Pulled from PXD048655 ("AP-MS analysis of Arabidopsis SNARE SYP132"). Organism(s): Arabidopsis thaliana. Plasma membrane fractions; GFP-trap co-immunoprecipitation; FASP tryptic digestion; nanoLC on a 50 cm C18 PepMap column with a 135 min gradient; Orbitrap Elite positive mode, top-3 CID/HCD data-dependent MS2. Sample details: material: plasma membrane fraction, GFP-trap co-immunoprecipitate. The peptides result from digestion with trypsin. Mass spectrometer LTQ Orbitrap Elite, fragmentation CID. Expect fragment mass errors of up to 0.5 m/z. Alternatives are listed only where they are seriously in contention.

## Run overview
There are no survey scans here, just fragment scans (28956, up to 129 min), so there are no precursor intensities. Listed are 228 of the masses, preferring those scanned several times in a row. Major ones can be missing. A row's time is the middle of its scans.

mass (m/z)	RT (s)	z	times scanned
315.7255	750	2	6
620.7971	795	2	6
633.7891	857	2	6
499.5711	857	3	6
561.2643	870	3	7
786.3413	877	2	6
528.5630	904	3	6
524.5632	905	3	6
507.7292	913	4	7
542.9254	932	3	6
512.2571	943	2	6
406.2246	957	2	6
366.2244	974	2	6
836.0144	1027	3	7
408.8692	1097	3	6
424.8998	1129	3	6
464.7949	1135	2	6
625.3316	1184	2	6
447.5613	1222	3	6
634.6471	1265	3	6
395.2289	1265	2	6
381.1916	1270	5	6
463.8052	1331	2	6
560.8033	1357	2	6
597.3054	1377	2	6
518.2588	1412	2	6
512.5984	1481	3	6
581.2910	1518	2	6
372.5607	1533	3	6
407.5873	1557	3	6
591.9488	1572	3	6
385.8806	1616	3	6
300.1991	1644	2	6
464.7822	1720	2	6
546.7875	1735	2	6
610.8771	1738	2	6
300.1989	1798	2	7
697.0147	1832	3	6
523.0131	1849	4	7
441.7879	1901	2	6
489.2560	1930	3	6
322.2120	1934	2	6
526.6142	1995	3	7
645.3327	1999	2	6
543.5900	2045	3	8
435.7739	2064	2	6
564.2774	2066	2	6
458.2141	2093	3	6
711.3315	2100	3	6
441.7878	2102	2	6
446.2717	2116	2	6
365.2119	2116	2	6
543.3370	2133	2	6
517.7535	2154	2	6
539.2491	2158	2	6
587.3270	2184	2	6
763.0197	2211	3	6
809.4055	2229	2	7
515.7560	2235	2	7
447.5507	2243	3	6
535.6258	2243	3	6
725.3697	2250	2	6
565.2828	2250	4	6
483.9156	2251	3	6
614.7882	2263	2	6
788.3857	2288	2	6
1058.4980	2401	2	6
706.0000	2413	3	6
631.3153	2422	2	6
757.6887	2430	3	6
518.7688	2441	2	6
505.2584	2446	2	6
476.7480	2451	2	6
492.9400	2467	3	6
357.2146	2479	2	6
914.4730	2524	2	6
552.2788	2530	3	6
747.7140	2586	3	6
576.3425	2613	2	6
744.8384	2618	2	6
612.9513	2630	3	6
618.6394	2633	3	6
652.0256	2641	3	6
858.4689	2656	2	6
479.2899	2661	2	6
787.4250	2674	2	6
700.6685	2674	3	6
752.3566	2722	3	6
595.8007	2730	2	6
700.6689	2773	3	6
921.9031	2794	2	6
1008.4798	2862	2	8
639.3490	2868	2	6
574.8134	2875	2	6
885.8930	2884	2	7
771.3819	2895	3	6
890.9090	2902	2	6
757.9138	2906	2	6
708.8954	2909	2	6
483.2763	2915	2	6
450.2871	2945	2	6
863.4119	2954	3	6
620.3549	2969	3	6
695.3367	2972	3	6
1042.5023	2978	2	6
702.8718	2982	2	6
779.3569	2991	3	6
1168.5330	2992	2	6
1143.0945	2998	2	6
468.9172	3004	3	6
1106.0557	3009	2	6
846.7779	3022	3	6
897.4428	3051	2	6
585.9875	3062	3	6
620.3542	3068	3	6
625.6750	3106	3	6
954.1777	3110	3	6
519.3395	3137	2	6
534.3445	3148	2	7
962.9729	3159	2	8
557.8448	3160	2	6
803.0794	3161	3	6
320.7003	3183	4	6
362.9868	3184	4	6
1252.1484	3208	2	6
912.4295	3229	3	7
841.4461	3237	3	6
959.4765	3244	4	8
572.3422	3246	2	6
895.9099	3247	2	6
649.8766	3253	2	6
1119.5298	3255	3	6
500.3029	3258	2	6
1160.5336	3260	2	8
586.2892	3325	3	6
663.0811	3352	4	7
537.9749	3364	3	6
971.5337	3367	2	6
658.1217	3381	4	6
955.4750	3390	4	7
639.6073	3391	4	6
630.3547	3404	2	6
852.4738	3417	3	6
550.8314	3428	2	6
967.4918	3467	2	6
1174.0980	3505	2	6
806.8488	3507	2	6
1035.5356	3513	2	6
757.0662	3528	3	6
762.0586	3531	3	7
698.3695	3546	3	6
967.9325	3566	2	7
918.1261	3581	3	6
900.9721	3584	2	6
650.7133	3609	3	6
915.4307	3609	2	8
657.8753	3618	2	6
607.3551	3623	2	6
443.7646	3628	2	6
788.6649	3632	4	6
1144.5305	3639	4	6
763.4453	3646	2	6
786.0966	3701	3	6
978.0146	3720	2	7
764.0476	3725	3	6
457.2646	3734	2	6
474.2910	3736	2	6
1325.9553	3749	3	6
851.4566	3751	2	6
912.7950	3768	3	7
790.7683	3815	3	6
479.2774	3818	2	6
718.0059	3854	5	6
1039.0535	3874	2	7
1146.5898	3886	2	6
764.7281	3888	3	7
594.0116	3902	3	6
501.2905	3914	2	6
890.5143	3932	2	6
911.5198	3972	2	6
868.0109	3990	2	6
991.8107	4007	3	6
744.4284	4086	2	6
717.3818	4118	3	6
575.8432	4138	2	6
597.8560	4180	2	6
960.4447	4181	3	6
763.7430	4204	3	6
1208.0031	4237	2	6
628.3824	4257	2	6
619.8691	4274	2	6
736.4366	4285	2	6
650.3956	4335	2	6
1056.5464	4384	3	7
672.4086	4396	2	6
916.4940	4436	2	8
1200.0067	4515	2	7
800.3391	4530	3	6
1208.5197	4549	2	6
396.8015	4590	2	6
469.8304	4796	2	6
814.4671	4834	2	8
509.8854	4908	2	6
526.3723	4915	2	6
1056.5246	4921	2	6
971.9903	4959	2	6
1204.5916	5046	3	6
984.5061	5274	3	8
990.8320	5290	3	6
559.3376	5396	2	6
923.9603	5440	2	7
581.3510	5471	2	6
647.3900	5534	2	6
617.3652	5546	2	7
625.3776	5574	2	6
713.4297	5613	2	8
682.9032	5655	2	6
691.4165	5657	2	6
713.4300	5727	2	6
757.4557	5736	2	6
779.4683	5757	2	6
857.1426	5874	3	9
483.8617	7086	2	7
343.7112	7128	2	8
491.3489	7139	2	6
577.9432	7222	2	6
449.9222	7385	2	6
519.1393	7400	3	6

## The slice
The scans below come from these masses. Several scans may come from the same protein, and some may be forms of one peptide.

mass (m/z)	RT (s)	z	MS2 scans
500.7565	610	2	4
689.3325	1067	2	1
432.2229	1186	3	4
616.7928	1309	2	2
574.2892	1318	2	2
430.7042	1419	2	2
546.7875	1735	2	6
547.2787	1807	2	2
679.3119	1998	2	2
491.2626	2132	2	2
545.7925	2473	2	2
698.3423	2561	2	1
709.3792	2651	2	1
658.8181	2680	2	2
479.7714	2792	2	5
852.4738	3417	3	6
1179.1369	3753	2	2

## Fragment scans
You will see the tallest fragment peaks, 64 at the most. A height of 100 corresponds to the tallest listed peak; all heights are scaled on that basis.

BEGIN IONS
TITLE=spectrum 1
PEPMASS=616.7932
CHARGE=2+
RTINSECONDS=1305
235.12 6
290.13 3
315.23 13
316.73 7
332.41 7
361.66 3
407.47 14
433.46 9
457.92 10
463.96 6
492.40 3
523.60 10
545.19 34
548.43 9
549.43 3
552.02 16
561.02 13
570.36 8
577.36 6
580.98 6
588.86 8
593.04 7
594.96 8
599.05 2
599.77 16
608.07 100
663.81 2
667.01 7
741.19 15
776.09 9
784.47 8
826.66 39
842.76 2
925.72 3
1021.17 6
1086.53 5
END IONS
Peaks accounted for: [(608.07, "p-H2O 2+"), (826.66, "y7"), (545.19, "y9 2+"), (407.47, "b4"), (548.43, "y5"), (433.46, "y4"), (570.36, "b5"), (332.41, "y3"), (1086.53, "b10"), (549.43, "y5 iso1"), (925.72, "y8"), (290.13, "b3-H2O")]
Likeliest peptide: GSYVYDDTGKK
How sure: 99%
Protein: Gamma-aminobutyrate transaminase POP2, mitochondrial (POP2, Q94CE5)

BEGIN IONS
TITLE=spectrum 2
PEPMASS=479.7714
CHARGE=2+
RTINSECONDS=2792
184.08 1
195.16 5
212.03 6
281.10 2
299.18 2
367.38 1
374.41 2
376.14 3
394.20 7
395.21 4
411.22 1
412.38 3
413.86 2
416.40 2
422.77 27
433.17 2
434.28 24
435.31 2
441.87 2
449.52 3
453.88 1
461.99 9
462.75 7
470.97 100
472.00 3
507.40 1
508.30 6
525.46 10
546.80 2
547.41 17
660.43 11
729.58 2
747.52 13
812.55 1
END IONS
Peaks accounted for: [(470.97, "p-H2O 2+"), (422.77, "y7 2+"), (434.28, "y3"), (547.41, "y4"), (525.46, "b5"), (394.20, "b4-H2O"), (508.30, "b5-NH3"), (412.38, "b4"), (416.40, "y3-H2O"), (435.31, "y3 iso1")]
Likeliest peptide: NLSPLTWK
How sure: 80%
Protein: Probable receptor-like protein kinase At2g21480 (At2g21480, Q9SJT0), if the peptide is right

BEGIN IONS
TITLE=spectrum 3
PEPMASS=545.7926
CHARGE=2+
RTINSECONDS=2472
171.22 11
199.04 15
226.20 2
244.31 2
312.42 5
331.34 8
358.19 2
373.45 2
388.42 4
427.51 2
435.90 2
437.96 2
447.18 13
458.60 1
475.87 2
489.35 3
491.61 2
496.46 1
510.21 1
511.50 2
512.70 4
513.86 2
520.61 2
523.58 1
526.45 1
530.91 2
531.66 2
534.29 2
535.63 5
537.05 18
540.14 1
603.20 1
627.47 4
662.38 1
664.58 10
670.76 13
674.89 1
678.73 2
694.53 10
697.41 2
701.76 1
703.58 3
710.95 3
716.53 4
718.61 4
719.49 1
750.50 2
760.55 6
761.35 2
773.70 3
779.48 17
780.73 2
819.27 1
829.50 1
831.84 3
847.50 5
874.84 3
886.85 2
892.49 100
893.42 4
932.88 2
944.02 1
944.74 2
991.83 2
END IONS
Peaks accounted for: [(892.49, "y8"), (537.05, "p-H2O 2+"), (779.48, "y7"), (199.04, "b2"), (447.18, "y8 2+"), (171.22, "a2"), (664.58, "y6"), (331.34, "y3"), (760.55, "b7"), (847.50, "b8"), (312.42, "b3"), (535.63, "y5"), (893.42, "y8 iso1"), (388.42, "y4"), (703.58, "b6"), (427.51, "b4")]
Likeliest peptide: VVLDEFGSPK
How sure: 99%
Protein: Chaperonin 60 subunit alpha 1, chloroplastic (CPN60A1, P21238)

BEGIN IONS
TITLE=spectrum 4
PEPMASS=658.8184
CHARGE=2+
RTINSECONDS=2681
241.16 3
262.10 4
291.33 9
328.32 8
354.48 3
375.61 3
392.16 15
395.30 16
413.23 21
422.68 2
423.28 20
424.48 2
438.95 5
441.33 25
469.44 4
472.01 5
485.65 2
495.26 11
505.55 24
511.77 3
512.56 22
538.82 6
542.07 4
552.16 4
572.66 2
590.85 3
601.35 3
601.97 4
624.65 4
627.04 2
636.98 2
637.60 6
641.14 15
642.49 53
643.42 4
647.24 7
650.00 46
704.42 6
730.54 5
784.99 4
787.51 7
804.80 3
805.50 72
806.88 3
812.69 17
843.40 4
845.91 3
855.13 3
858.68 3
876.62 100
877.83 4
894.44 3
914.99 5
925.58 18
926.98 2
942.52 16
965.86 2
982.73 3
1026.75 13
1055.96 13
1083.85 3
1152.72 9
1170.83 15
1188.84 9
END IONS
Peaks accounted for: [(876.62, "y8"), (805.50, "y7"), (642.49, "y6"), (650.00, "p-H2O 2+"), (441.33, "b4"), (505.55, "y5"), (512.56, "b5"), (413.23, "a4"), (423.28, "b4-H2O"), (925.58, "b8"), (812.69, "b7"), (392.16, "y4"), (1170.83, "b11"), (1026.75, "b9"), (495.26, "y9 2+ or b5-NH3"), (291.33, "y3"), (1152.72, "b11-H2O"), (328.32, "b3"), (787.51, "y7-H2O"), (438.95, "y8 2+"), (624.65, "y6-H2O"), (643.42, "y6 iso1"), (241.16, "b2"), (858.68, "y8-H2O")]
Likeliest peptide: C(+39.99)PSIAYHLTGSK
How sure: 75%
Protein: Glutathione synthetase, chloroplastic (GSH2, P46416), if the peptide is right

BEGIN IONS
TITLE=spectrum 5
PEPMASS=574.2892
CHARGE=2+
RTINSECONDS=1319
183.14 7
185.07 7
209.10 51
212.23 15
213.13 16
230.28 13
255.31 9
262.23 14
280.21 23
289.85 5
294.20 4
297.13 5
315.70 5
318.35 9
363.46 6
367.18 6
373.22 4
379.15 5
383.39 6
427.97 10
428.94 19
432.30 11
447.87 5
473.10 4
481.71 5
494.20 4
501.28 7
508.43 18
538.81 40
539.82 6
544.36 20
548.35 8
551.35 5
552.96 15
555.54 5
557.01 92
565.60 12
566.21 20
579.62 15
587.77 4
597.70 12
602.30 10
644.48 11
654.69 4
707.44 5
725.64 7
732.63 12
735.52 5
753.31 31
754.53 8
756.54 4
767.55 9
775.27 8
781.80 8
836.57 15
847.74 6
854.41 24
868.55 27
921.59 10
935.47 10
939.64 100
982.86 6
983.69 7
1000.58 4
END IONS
Peaks accounted for: [(939.64, "y9"), (209.10, "b2"), (538.81, "y10 2+"), (753.31, "b8"), (868.55, "y8"), (854.41, "b9"), (280.21, "b3"), (836.57, "b9-H2O"), (262.23, "b3-H2O"), (565.60, "p-H2O 2+"), (921.59, "y9-H2O"), (427.97, "b9 2+"), (367.18, "b4"), (735.52, "b8-H2O"), (551.35, "y5"), (494.20, "y4"), (294.20, "y2")]
Likeliest peptide: AHASTEGVTKF
How sure: 99%
Protein: Phosphoglycerate kinase 1, chloroplastic (PGK1, Q9LD57) (or a close relative)

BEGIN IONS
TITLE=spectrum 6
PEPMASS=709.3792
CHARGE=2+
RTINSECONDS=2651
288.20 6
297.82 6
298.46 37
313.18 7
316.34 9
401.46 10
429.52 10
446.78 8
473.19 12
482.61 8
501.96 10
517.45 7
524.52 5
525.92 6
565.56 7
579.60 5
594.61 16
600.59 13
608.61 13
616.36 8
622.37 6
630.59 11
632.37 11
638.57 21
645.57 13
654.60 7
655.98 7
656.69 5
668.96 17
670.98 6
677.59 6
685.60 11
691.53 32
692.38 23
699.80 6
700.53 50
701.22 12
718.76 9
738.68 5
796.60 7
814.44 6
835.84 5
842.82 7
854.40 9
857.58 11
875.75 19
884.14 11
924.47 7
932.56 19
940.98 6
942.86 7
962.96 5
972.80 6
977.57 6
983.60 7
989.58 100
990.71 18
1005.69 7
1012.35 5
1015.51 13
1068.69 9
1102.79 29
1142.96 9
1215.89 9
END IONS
Peaks accounted for: [(989.58, "y11"), (700.53, "p-H2O 2+"), (298.46, "b3-H2O"), (1102.79, "y12"), (875.75, "y9"), (932.56, "y10"), (990.71, "y11 iso1"), (608.61, "y13 2+"), (600.59, "b7"), (857.58, "y9-H2O"), (685.60, "y7-H2O"), (429.52, "b4"), (401.46, "a4"), (1142.96, "b13"), (1215.89, "y13"), (316.34, "b3"), (517.45, "y5"), (972.80, "b11")]
Likeliest peptide: TTIIGGGDSVAAVEK
How sure: 99%
Protein: Phosphoglycerate kinase 1, chloroplastic (PGK1, Q9LD57) (or a close relative)

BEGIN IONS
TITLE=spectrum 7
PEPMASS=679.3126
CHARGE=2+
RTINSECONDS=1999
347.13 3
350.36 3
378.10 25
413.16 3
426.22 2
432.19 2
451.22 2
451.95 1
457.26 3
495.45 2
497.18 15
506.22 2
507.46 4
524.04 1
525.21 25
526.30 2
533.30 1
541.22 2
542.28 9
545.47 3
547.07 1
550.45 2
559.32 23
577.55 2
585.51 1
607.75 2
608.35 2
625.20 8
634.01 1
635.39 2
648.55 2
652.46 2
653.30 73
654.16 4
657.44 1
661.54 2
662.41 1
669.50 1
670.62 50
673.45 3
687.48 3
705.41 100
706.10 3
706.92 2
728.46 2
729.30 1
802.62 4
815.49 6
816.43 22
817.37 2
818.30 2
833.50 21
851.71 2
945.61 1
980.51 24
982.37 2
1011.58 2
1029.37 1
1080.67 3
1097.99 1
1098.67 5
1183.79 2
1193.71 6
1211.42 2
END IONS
Peaks accounted for: [(705.41, "y6"), (653.30, "b5"), (670.62, "p-H2O 2+"), (525.21, "b4"), (378.10, "b3"), (980.51, "y8"), (559.32, "y9 2+"), (816.43, "y7-NH3"), (833.50, "y7"), (497.18, "a4"), (815.49, "y7-H2O"), (654.16, "b5 iso1"), (687.48, "y6-H2O"), (347.13, "y3"), (635.39, "b5-H2O"), (1211.42, "b10"), (817.37, "y7-NH3 iso1"), (526.30, "b4 iso1")]
Likeliest peptide: (-17.03)-QEHFQPTC(+57.02)SIK
How sure: 99%
Protein: Bifunctional L-3-cyanoalanine synthase/cysteine synthase C1, mitochondrial (CYSC1, Q9S757)

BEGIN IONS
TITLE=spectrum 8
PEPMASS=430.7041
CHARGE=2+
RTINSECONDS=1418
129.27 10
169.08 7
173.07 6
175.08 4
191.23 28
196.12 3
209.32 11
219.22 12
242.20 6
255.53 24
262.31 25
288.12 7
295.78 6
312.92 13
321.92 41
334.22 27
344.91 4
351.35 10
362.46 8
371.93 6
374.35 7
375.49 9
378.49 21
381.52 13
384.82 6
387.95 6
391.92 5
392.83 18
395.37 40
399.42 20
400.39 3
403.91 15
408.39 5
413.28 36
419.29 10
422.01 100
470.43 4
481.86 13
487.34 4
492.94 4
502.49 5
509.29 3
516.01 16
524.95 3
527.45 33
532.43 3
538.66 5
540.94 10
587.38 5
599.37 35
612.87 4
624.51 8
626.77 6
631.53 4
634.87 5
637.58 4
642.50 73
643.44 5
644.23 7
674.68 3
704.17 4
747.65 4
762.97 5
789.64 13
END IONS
Peaks accounted for: [(422.01, "p-H2O 2+"), (642.50, "y5"), (321.92, "y5 2+"), (395.37, "y6 2+"), (599.37, "b5"), (527.45, "y4"), (191.23, "a2"), (334.22, "b3"), (262.31, "y2"), (399.42, "y3"), (789.64, "y6"), (312.92, "y5-H2O 2+"), (219.22, "b2"), (624.51, "y5-H2O"), (643.44, "y5 iso1"), (400.39, "y3 iso1")]
Likeliest peptide: AFDQHSR
How sure: 99%
Protein: Chaperonin 60 subunit alpha 1, chloroplastic (CPN60A1, P21238)

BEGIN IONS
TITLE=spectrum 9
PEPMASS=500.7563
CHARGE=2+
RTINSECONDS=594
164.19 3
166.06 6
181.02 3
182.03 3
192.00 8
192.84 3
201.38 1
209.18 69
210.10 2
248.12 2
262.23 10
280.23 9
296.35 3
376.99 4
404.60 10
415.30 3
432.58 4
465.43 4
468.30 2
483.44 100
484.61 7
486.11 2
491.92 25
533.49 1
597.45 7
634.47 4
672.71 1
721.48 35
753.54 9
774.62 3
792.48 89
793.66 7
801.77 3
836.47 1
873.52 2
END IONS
Compared with scan 5, this peptide measures about 147.07 Da lighter. Shared peaks include scan 5's b2, b3 and b8. Moved by the same mass, divided by the ion's charge: that scan's y8 to 721.48 (y7 here), y9 to 792.48 (y8 here), y10 2+ to 465.43 (y9 2+ here).
Peaks accounted for: [(792.48, "y8"), (209.18, "b2"), (721.48, "y7"), (491.92, "p-H2O 2+"), (262.23, "b3-H2O"), (753.54, "b8"), (280.23, "b3"), (597.45, "b6"), (793.66, "y8 iso1"), (634.47, "y6"), (465.43, "y9 2+"), (774.62, "y8-H2O"), (248.12, "y2"), (468.30, "b5"), (836.47, "b9-H2O")]
Likeliest peptide: AHASTEGVTK
How sure: 99%
Protein: Phosphoglycerate kinase 1, chloroplastic (PGK1, Q9LD57) (or a close relative)

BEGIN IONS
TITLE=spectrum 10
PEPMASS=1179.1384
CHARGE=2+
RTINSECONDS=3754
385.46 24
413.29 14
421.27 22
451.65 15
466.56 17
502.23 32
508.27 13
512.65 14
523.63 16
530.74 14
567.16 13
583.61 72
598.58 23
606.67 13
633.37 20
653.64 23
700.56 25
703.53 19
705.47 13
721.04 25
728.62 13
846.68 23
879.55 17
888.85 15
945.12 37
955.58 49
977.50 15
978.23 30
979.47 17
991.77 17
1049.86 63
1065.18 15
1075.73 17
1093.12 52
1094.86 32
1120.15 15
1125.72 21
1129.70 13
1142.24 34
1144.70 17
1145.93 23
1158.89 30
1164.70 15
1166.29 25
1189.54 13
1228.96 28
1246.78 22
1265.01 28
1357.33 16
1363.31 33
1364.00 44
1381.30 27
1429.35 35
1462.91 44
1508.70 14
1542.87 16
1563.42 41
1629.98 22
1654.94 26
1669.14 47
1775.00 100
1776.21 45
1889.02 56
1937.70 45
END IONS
Peaks accounted for: none made
Likeliest peptide: no peptide assigned

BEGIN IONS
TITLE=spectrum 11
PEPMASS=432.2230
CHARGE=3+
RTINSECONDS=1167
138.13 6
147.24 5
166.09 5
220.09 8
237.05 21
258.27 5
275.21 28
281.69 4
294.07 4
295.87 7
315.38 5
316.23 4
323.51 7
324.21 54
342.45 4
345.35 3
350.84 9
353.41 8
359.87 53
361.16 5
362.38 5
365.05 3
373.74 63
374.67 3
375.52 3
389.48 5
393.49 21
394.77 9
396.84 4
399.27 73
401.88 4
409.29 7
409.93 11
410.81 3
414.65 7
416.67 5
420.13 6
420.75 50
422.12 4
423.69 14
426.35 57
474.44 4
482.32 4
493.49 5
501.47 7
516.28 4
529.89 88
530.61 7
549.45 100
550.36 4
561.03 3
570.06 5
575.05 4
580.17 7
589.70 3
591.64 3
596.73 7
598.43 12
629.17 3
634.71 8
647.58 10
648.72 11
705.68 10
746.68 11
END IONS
Peaks accounted for: [(549.45, "y5"), (529.89, "y10 2+"), (373.74, "b7 2+"), (324.21, "b3 or b6 2+"), (598.43, "y11 2+"), (648.72, "y6"), (746.68, "b7"), (705.68, "y7"), (647.58, "b6"), (353.41, "y7 2+"), (147.24, "y1"), (550.36, "y5 iso1")]
Likeliest peptide: VHSEHGVPASFK
How sure: 99%
Protein: Phosphoglucan, water dikinase, chloroplastic (GWD3, Q6ZY51)

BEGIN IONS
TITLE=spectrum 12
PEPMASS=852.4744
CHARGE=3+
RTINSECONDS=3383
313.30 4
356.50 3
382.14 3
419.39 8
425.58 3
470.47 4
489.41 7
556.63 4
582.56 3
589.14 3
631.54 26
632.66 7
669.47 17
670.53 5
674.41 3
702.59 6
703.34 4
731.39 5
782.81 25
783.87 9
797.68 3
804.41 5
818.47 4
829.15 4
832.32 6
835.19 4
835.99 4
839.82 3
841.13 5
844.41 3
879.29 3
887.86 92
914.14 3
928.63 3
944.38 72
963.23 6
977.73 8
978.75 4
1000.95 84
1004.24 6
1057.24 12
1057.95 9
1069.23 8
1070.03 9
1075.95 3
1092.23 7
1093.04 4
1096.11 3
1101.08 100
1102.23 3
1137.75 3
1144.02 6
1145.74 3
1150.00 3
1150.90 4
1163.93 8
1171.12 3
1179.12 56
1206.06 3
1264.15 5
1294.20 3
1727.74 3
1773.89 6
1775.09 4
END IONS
Peaks accounted for: [(1101.08, "y21 2+"), (887.86, "y17 2+"), (1000.95, "y19 2+"), (944.38, "y18 2+"), (1179.12, "y23 2+"), (631.54, "y6"), (782.81, "b8"), (669.47, "b7"), (1057.24, "y20 2+"), (783.87, "b8 iso1"), (977.73, "y9"), (1069.23, "b21 2+"), (1163.93, "y11"), (419.39, "y4"), (632.66, "y6 iso1"), (963.23, "b19 2+"), (702.59, "y7"), (670.53, "b7 iso1"), (978.75, "y9 iso1"), (556.63, "b6"), (582.56, "y11 2+"), (1145.74, "y11-H2O"), (356.50, "b4")]
Likeliest peptide: AKGVSLLLPTDVVVADKFAPDANSK
How sure: 99%
Protein: Phosphoglycerate kinase 1, chloroplastic (PGK1, Q9LD57)

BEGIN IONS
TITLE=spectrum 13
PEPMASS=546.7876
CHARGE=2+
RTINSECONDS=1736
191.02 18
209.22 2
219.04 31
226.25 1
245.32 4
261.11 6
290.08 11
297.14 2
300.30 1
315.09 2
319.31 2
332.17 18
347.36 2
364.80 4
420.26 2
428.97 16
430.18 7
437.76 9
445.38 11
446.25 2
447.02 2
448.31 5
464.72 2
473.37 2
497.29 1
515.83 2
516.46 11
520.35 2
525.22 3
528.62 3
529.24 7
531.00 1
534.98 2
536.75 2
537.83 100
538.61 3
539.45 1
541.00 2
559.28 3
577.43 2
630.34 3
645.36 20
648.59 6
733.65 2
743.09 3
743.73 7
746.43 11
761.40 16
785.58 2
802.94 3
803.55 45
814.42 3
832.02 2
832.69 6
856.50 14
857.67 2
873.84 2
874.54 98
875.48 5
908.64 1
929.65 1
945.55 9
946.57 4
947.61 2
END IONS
Peaks accounted for: [(537.83, "p-H2O 2+"), (874.54, "y9"), (803.55, "y8"), (219.04, "b2"), (645.36, "y6"), (191.02, "a2"), (332.17, "y3"), (428.97, "y9-H2O 2+"), (761.40, "b8"), (856.50, "y9-H2O"), (290.08, "b3"), (516.46, "y5"), (746.43, "y7"), (445.38, "y4"), (945.55, "y10"), (437.76, "y9 2+"), (261.11, "y2"), (448.31, "b5"), (875.48, "y9 iso1"), (814.42, "b9-H2O"), (630.34, "b7-H2O"), (559.28, "b6-H2O"), (857.67, "y9-H2O iso1"), (577.43, "b6"), (473.37, "y10 2+"), (319.31, "a4"), (347.36, "b4"), (446.25, "y4 iso1")]
Likeliest peptide: FAAGTEAIANK
How sure: 99%
Protein: Phosphoglycerate kinase 1, chloroplastic (PGK1, Q9LD57)

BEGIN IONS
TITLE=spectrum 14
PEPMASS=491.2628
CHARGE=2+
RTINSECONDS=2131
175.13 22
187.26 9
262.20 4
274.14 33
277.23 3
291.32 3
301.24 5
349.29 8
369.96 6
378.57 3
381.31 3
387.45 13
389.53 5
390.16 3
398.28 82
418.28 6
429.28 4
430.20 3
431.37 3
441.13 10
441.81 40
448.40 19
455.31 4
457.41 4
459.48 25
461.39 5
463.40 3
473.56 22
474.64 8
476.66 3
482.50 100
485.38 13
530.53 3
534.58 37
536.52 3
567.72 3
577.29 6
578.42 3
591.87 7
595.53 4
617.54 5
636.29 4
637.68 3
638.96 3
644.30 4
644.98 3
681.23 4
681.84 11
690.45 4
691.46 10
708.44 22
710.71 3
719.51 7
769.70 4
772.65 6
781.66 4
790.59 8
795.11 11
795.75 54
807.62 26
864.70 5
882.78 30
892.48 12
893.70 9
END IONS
Peaks accounted for: [(482.50, "p-H2O 2+"), (398.28, "y6 2+"), (795.75, "y6"), (441.81, "y7 2+"), (534.58, "y4"), (274.14, "y2"), (882.78, "y7"), (807.62, "b7"), (175.13, "y1"), (708.44, "b6"), (448.40, "b4"), (387.45, "y3"), (691.46, "b6-NH3"), (187.26, "b2"), (790.59, "b7-NH3"), (301.24, "b3"), (864.70, "y7-H2O"), (690.45, "b6-H2O"), (595.53, "b5")]
Likeliest peptide: VSNM(+15.99)FLVR
How sure: 99%
Protein: Glutathione synthetase, chloroplastic (GSH2, P46416)

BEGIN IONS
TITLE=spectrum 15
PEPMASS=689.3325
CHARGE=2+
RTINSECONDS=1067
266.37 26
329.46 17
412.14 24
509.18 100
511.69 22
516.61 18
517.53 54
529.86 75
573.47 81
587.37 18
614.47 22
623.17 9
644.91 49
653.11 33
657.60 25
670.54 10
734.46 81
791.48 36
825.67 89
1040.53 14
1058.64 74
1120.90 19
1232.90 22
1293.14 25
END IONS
Peaks accounted for: [(573.47, "b10 2+"), (734.46, "b6"), (529.86, "b9 2+"), (1058.64, "b9"), (791.48, "y7"), (1120.90, "y10"), (587.37, "b5"), (516.61, "y5 or y9-H2O 2+"), (329.46, "b3"), (1040.53, "b9-H2O"), (623.17, "b11 2+")]
Likeliest peptide: KEAEEM(+15.99)KPVSVD
How sure: 99%
Protein: Bifunctional L-3-cyanoalanine synthase/cysteine synthase C1, mitochondrial (CYSC1, Q9S757)

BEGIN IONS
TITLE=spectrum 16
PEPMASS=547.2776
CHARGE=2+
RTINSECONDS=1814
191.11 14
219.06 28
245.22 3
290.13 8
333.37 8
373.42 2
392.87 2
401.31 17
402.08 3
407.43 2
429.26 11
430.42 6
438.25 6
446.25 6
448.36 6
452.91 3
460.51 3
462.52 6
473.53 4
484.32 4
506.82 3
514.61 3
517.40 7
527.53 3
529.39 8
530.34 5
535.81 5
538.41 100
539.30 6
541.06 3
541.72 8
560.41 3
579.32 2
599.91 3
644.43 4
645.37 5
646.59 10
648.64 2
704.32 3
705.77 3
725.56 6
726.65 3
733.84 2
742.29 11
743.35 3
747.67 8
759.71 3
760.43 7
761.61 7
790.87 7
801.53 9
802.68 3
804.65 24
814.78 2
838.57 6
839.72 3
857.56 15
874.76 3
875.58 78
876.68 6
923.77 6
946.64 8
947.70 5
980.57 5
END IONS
Compared with scan 13, this peptide measures about 0.98 Da heavier. Recurring here: that scan's b2, b5 and b8.
Peaks accounted for: [(538.41, "p-H2O 2+"), (875.58, "y9"), (219.06, "b2"), (804.65, "y8"), (857.56, "y9-H2O"), (191.11, "a2"), (429.26, "y4-NH3 or y9-H2O 2+"), (646.59, "y6"), (747.67, "y7"), (333.37, "y3"), (946.64, "y10"), (517.40, "y5"), (761.61, "b8"), (448.36, "b5"), (446.25, "y4"), (876.68, "y9 iso1"), (245.22, "y2-NH3")]
Likeliest peptide: FAAGTEAIAN(+0.98)K
How sure: 98%
Protein: Phosphoglycerate kinase 1, chloroplastic (PGK1, Q9LD57)

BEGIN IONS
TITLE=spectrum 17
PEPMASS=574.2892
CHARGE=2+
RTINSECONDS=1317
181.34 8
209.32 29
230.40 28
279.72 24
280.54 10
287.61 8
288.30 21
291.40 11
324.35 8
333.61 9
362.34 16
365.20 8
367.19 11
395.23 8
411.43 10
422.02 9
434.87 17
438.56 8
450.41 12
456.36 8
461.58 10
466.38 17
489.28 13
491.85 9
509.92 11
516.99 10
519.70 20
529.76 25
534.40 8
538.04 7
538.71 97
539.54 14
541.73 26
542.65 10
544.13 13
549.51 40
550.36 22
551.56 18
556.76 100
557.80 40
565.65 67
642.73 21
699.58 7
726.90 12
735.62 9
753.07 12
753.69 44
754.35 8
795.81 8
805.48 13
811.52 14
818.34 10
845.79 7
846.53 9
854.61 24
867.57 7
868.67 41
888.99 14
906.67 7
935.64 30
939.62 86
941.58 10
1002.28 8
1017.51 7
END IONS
The same precursor as scan 5 and at about the same time. Shared peaks include that scan's b2, b8, b9, y8 and y9.
Peaks accounted for: [(939.62, "y9"), (565.65, "p-H2O 2+"), (753.69, "b8"), (868.67, "y8"), (209.32, "b2"), (854.61, "b9"), (434.87, "y8 2+"), (450.41, "b5-H2O"), (735.62, "b8-H2O"), (181.34, "a2")]
Likeliest peptide: AHASTEGVTKF
How sure: 99%
Protein: Phosphoglycerate kinase 1, chloroplastic (PGK1, Q9LD57) (or a close relative)

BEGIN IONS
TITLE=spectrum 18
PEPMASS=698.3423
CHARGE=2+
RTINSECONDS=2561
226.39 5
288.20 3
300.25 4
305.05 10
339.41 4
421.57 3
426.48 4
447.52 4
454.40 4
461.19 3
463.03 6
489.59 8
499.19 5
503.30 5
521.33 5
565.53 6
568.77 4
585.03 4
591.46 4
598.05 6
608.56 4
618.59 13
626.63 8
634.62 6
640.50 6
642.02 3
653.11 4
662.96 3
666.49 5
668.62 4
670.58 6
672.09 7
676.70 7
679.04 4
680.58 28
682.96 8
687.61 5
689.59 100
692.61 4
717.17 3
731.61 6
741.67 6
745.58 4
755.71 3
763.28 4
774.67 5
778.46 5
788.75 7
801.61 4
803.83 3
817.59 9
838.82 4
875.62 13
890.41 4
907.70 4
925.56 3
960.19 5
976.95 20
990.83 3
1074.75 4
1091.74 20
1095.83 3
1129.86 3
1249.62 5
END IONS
Peaks accounted for: [(689.59, "p-H2O 2+"), (1091.74, "y11"), (976.95, "y10"), (875.62, "y9"), (618.59, "y6"), (305.05, "b2"), (489.59, "y5"), (788.75, "y8"), (731.61, "y7"), (778.46, "b7"), (521.33, "b4"), (1249.62, "b12"), (503.30, "b4-H2O"), (907.70, "b8"), (1074.75, "y11-NH3"), (591.46, "b5-NH3"), (608.56, "b5"), (288.20, "b2-NH3")]
Likeliest peptide: NW(+3.99)DTSGLEGTALK
How sure: 90%
Protein: Phosphoglucan, water dikinase, chloroplastic (GWD3, Q6ZY51)

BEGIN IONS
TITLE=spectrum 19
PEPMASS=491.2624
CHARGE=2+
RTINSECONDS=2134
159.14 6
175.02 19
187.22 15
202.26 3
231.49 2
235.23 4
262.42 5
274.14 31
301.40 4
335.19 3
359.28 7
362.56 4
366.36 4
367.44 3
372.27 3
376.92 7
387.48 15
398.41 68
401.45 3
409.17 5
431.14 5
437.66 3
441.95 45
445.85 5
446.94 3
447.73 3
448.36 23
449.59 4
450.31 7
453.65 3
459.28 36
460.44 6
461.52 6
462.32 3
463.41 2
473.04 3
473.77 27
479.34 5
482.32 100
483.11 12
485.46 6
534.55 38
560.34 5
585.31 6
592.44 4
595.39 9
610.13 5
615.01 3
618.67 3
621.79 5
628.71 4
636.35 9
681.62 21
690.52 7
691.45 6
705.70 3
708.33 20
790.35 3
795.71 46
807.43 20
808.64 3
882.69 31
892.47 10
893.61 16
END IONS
The same precursor as scan 14 and at about the same time. Recurring here: that scan's y1, y2, y3, y4, y6, y6 2+, y7 and y7 2+.
Peaks accounted for: [(482.32, "p-H2O 2+"), (398.41, "y6 2+"), (795.71, "y6"), (441.95, "y7 2+"), (534.55, "y4"), (882.69, "y7"), (274.14, "y2"), (448.36, "b4"), (681.62, "y5"), (708.33, "b6"), (807.43, "b7"), (175.02, "y1"), (387.48, "y3"), (187.22, "b2"), (595.39, "b5"), (690.52, "b6-H2O"), (301.40, "b3")]
Likeliest peptide: VSNM(+15.99)FLVR
How sure: 99%
Protein: Glutathione synthetase, chloroplastic (GSH2, P46416)

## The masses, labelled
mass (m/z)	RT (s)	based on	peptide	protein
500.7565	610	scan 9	AHASTEGVTK	PGK1 (or a close relative)
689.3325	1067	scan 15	KEAEEM(+15.99)KPVSVD	CYSC1
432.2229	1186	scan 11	VHSEHGVPASFK	GWD3
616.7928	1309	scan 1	GSYVYDDTGKK	POP2
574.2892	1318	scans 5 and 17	AHASTEGVTKF	PGK1 (or a close relative)
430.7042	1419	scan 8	AFDQHSR	CPN60A1
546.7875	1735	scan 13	FAAGTEAIANK	PGK1
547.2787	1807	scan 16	FAAGTEAIAN(+0.98)K	PGK1
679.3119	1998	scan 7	(-17.03)-QEHFQPTC(+57.02)SIK	CYSC1
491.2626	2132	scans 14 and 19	VSNM(+15.99)FLVR	GSH2
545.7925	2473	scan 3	VVLDEFGSPK	CPN60A1
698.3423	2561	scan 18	NW(+3.99)DTSGLEGTALK	GWD3
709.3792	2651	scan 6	TTIIGGGDSVAAVEK	PGK1 (or a close relative)
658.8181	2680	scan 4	C(+39.99)PSIAYHLTGSK (uncertain)	GSH2, if the peptide is right
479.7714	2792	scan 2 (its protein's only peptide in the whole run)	NLSPLTWK (uncertain)	At2g21480, if the peptide is right (rests on one peptide)
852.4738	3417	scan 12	AKGVSLLLPTDVVVADKFAPDANSK	PGK1
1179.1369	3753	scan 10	no label	-

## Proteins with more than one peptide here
- Scans 3 and 8: 2 peptides of Chaperonin 60 subunit alpha 1, chloroplastic (CPN60A1, P21238). These scans cover residues 52-58 and 83-92 of its 586 residues.
- Scans 5, 6, 9, 12, 13, 16 and 17: 5 peptides of Phosphoglycerate kinase 1, chloroplastic (PGK1, Q9LD57). These scans cover residues 231-241, 335-359, 407-417 and 427-441 of its 481 residues. 3 of the peptides could also come from a close relative.
- Scans 7 and 15: 2 peptides of Bifunctional L-3-cyanoalanine synthase/cysteine synthase C1, mitochondrial (CYSC1, Q9S757). These scans cover residues 80-90 and 357-368 of its 368 residues.
- Scans 11 and 18: 2 peptides of Phosphoglucan, water dikinase, chloroplastic (GWD3, Q6ZY51). These scans cover residues 239-251 and 896-907 of its 1196 residues.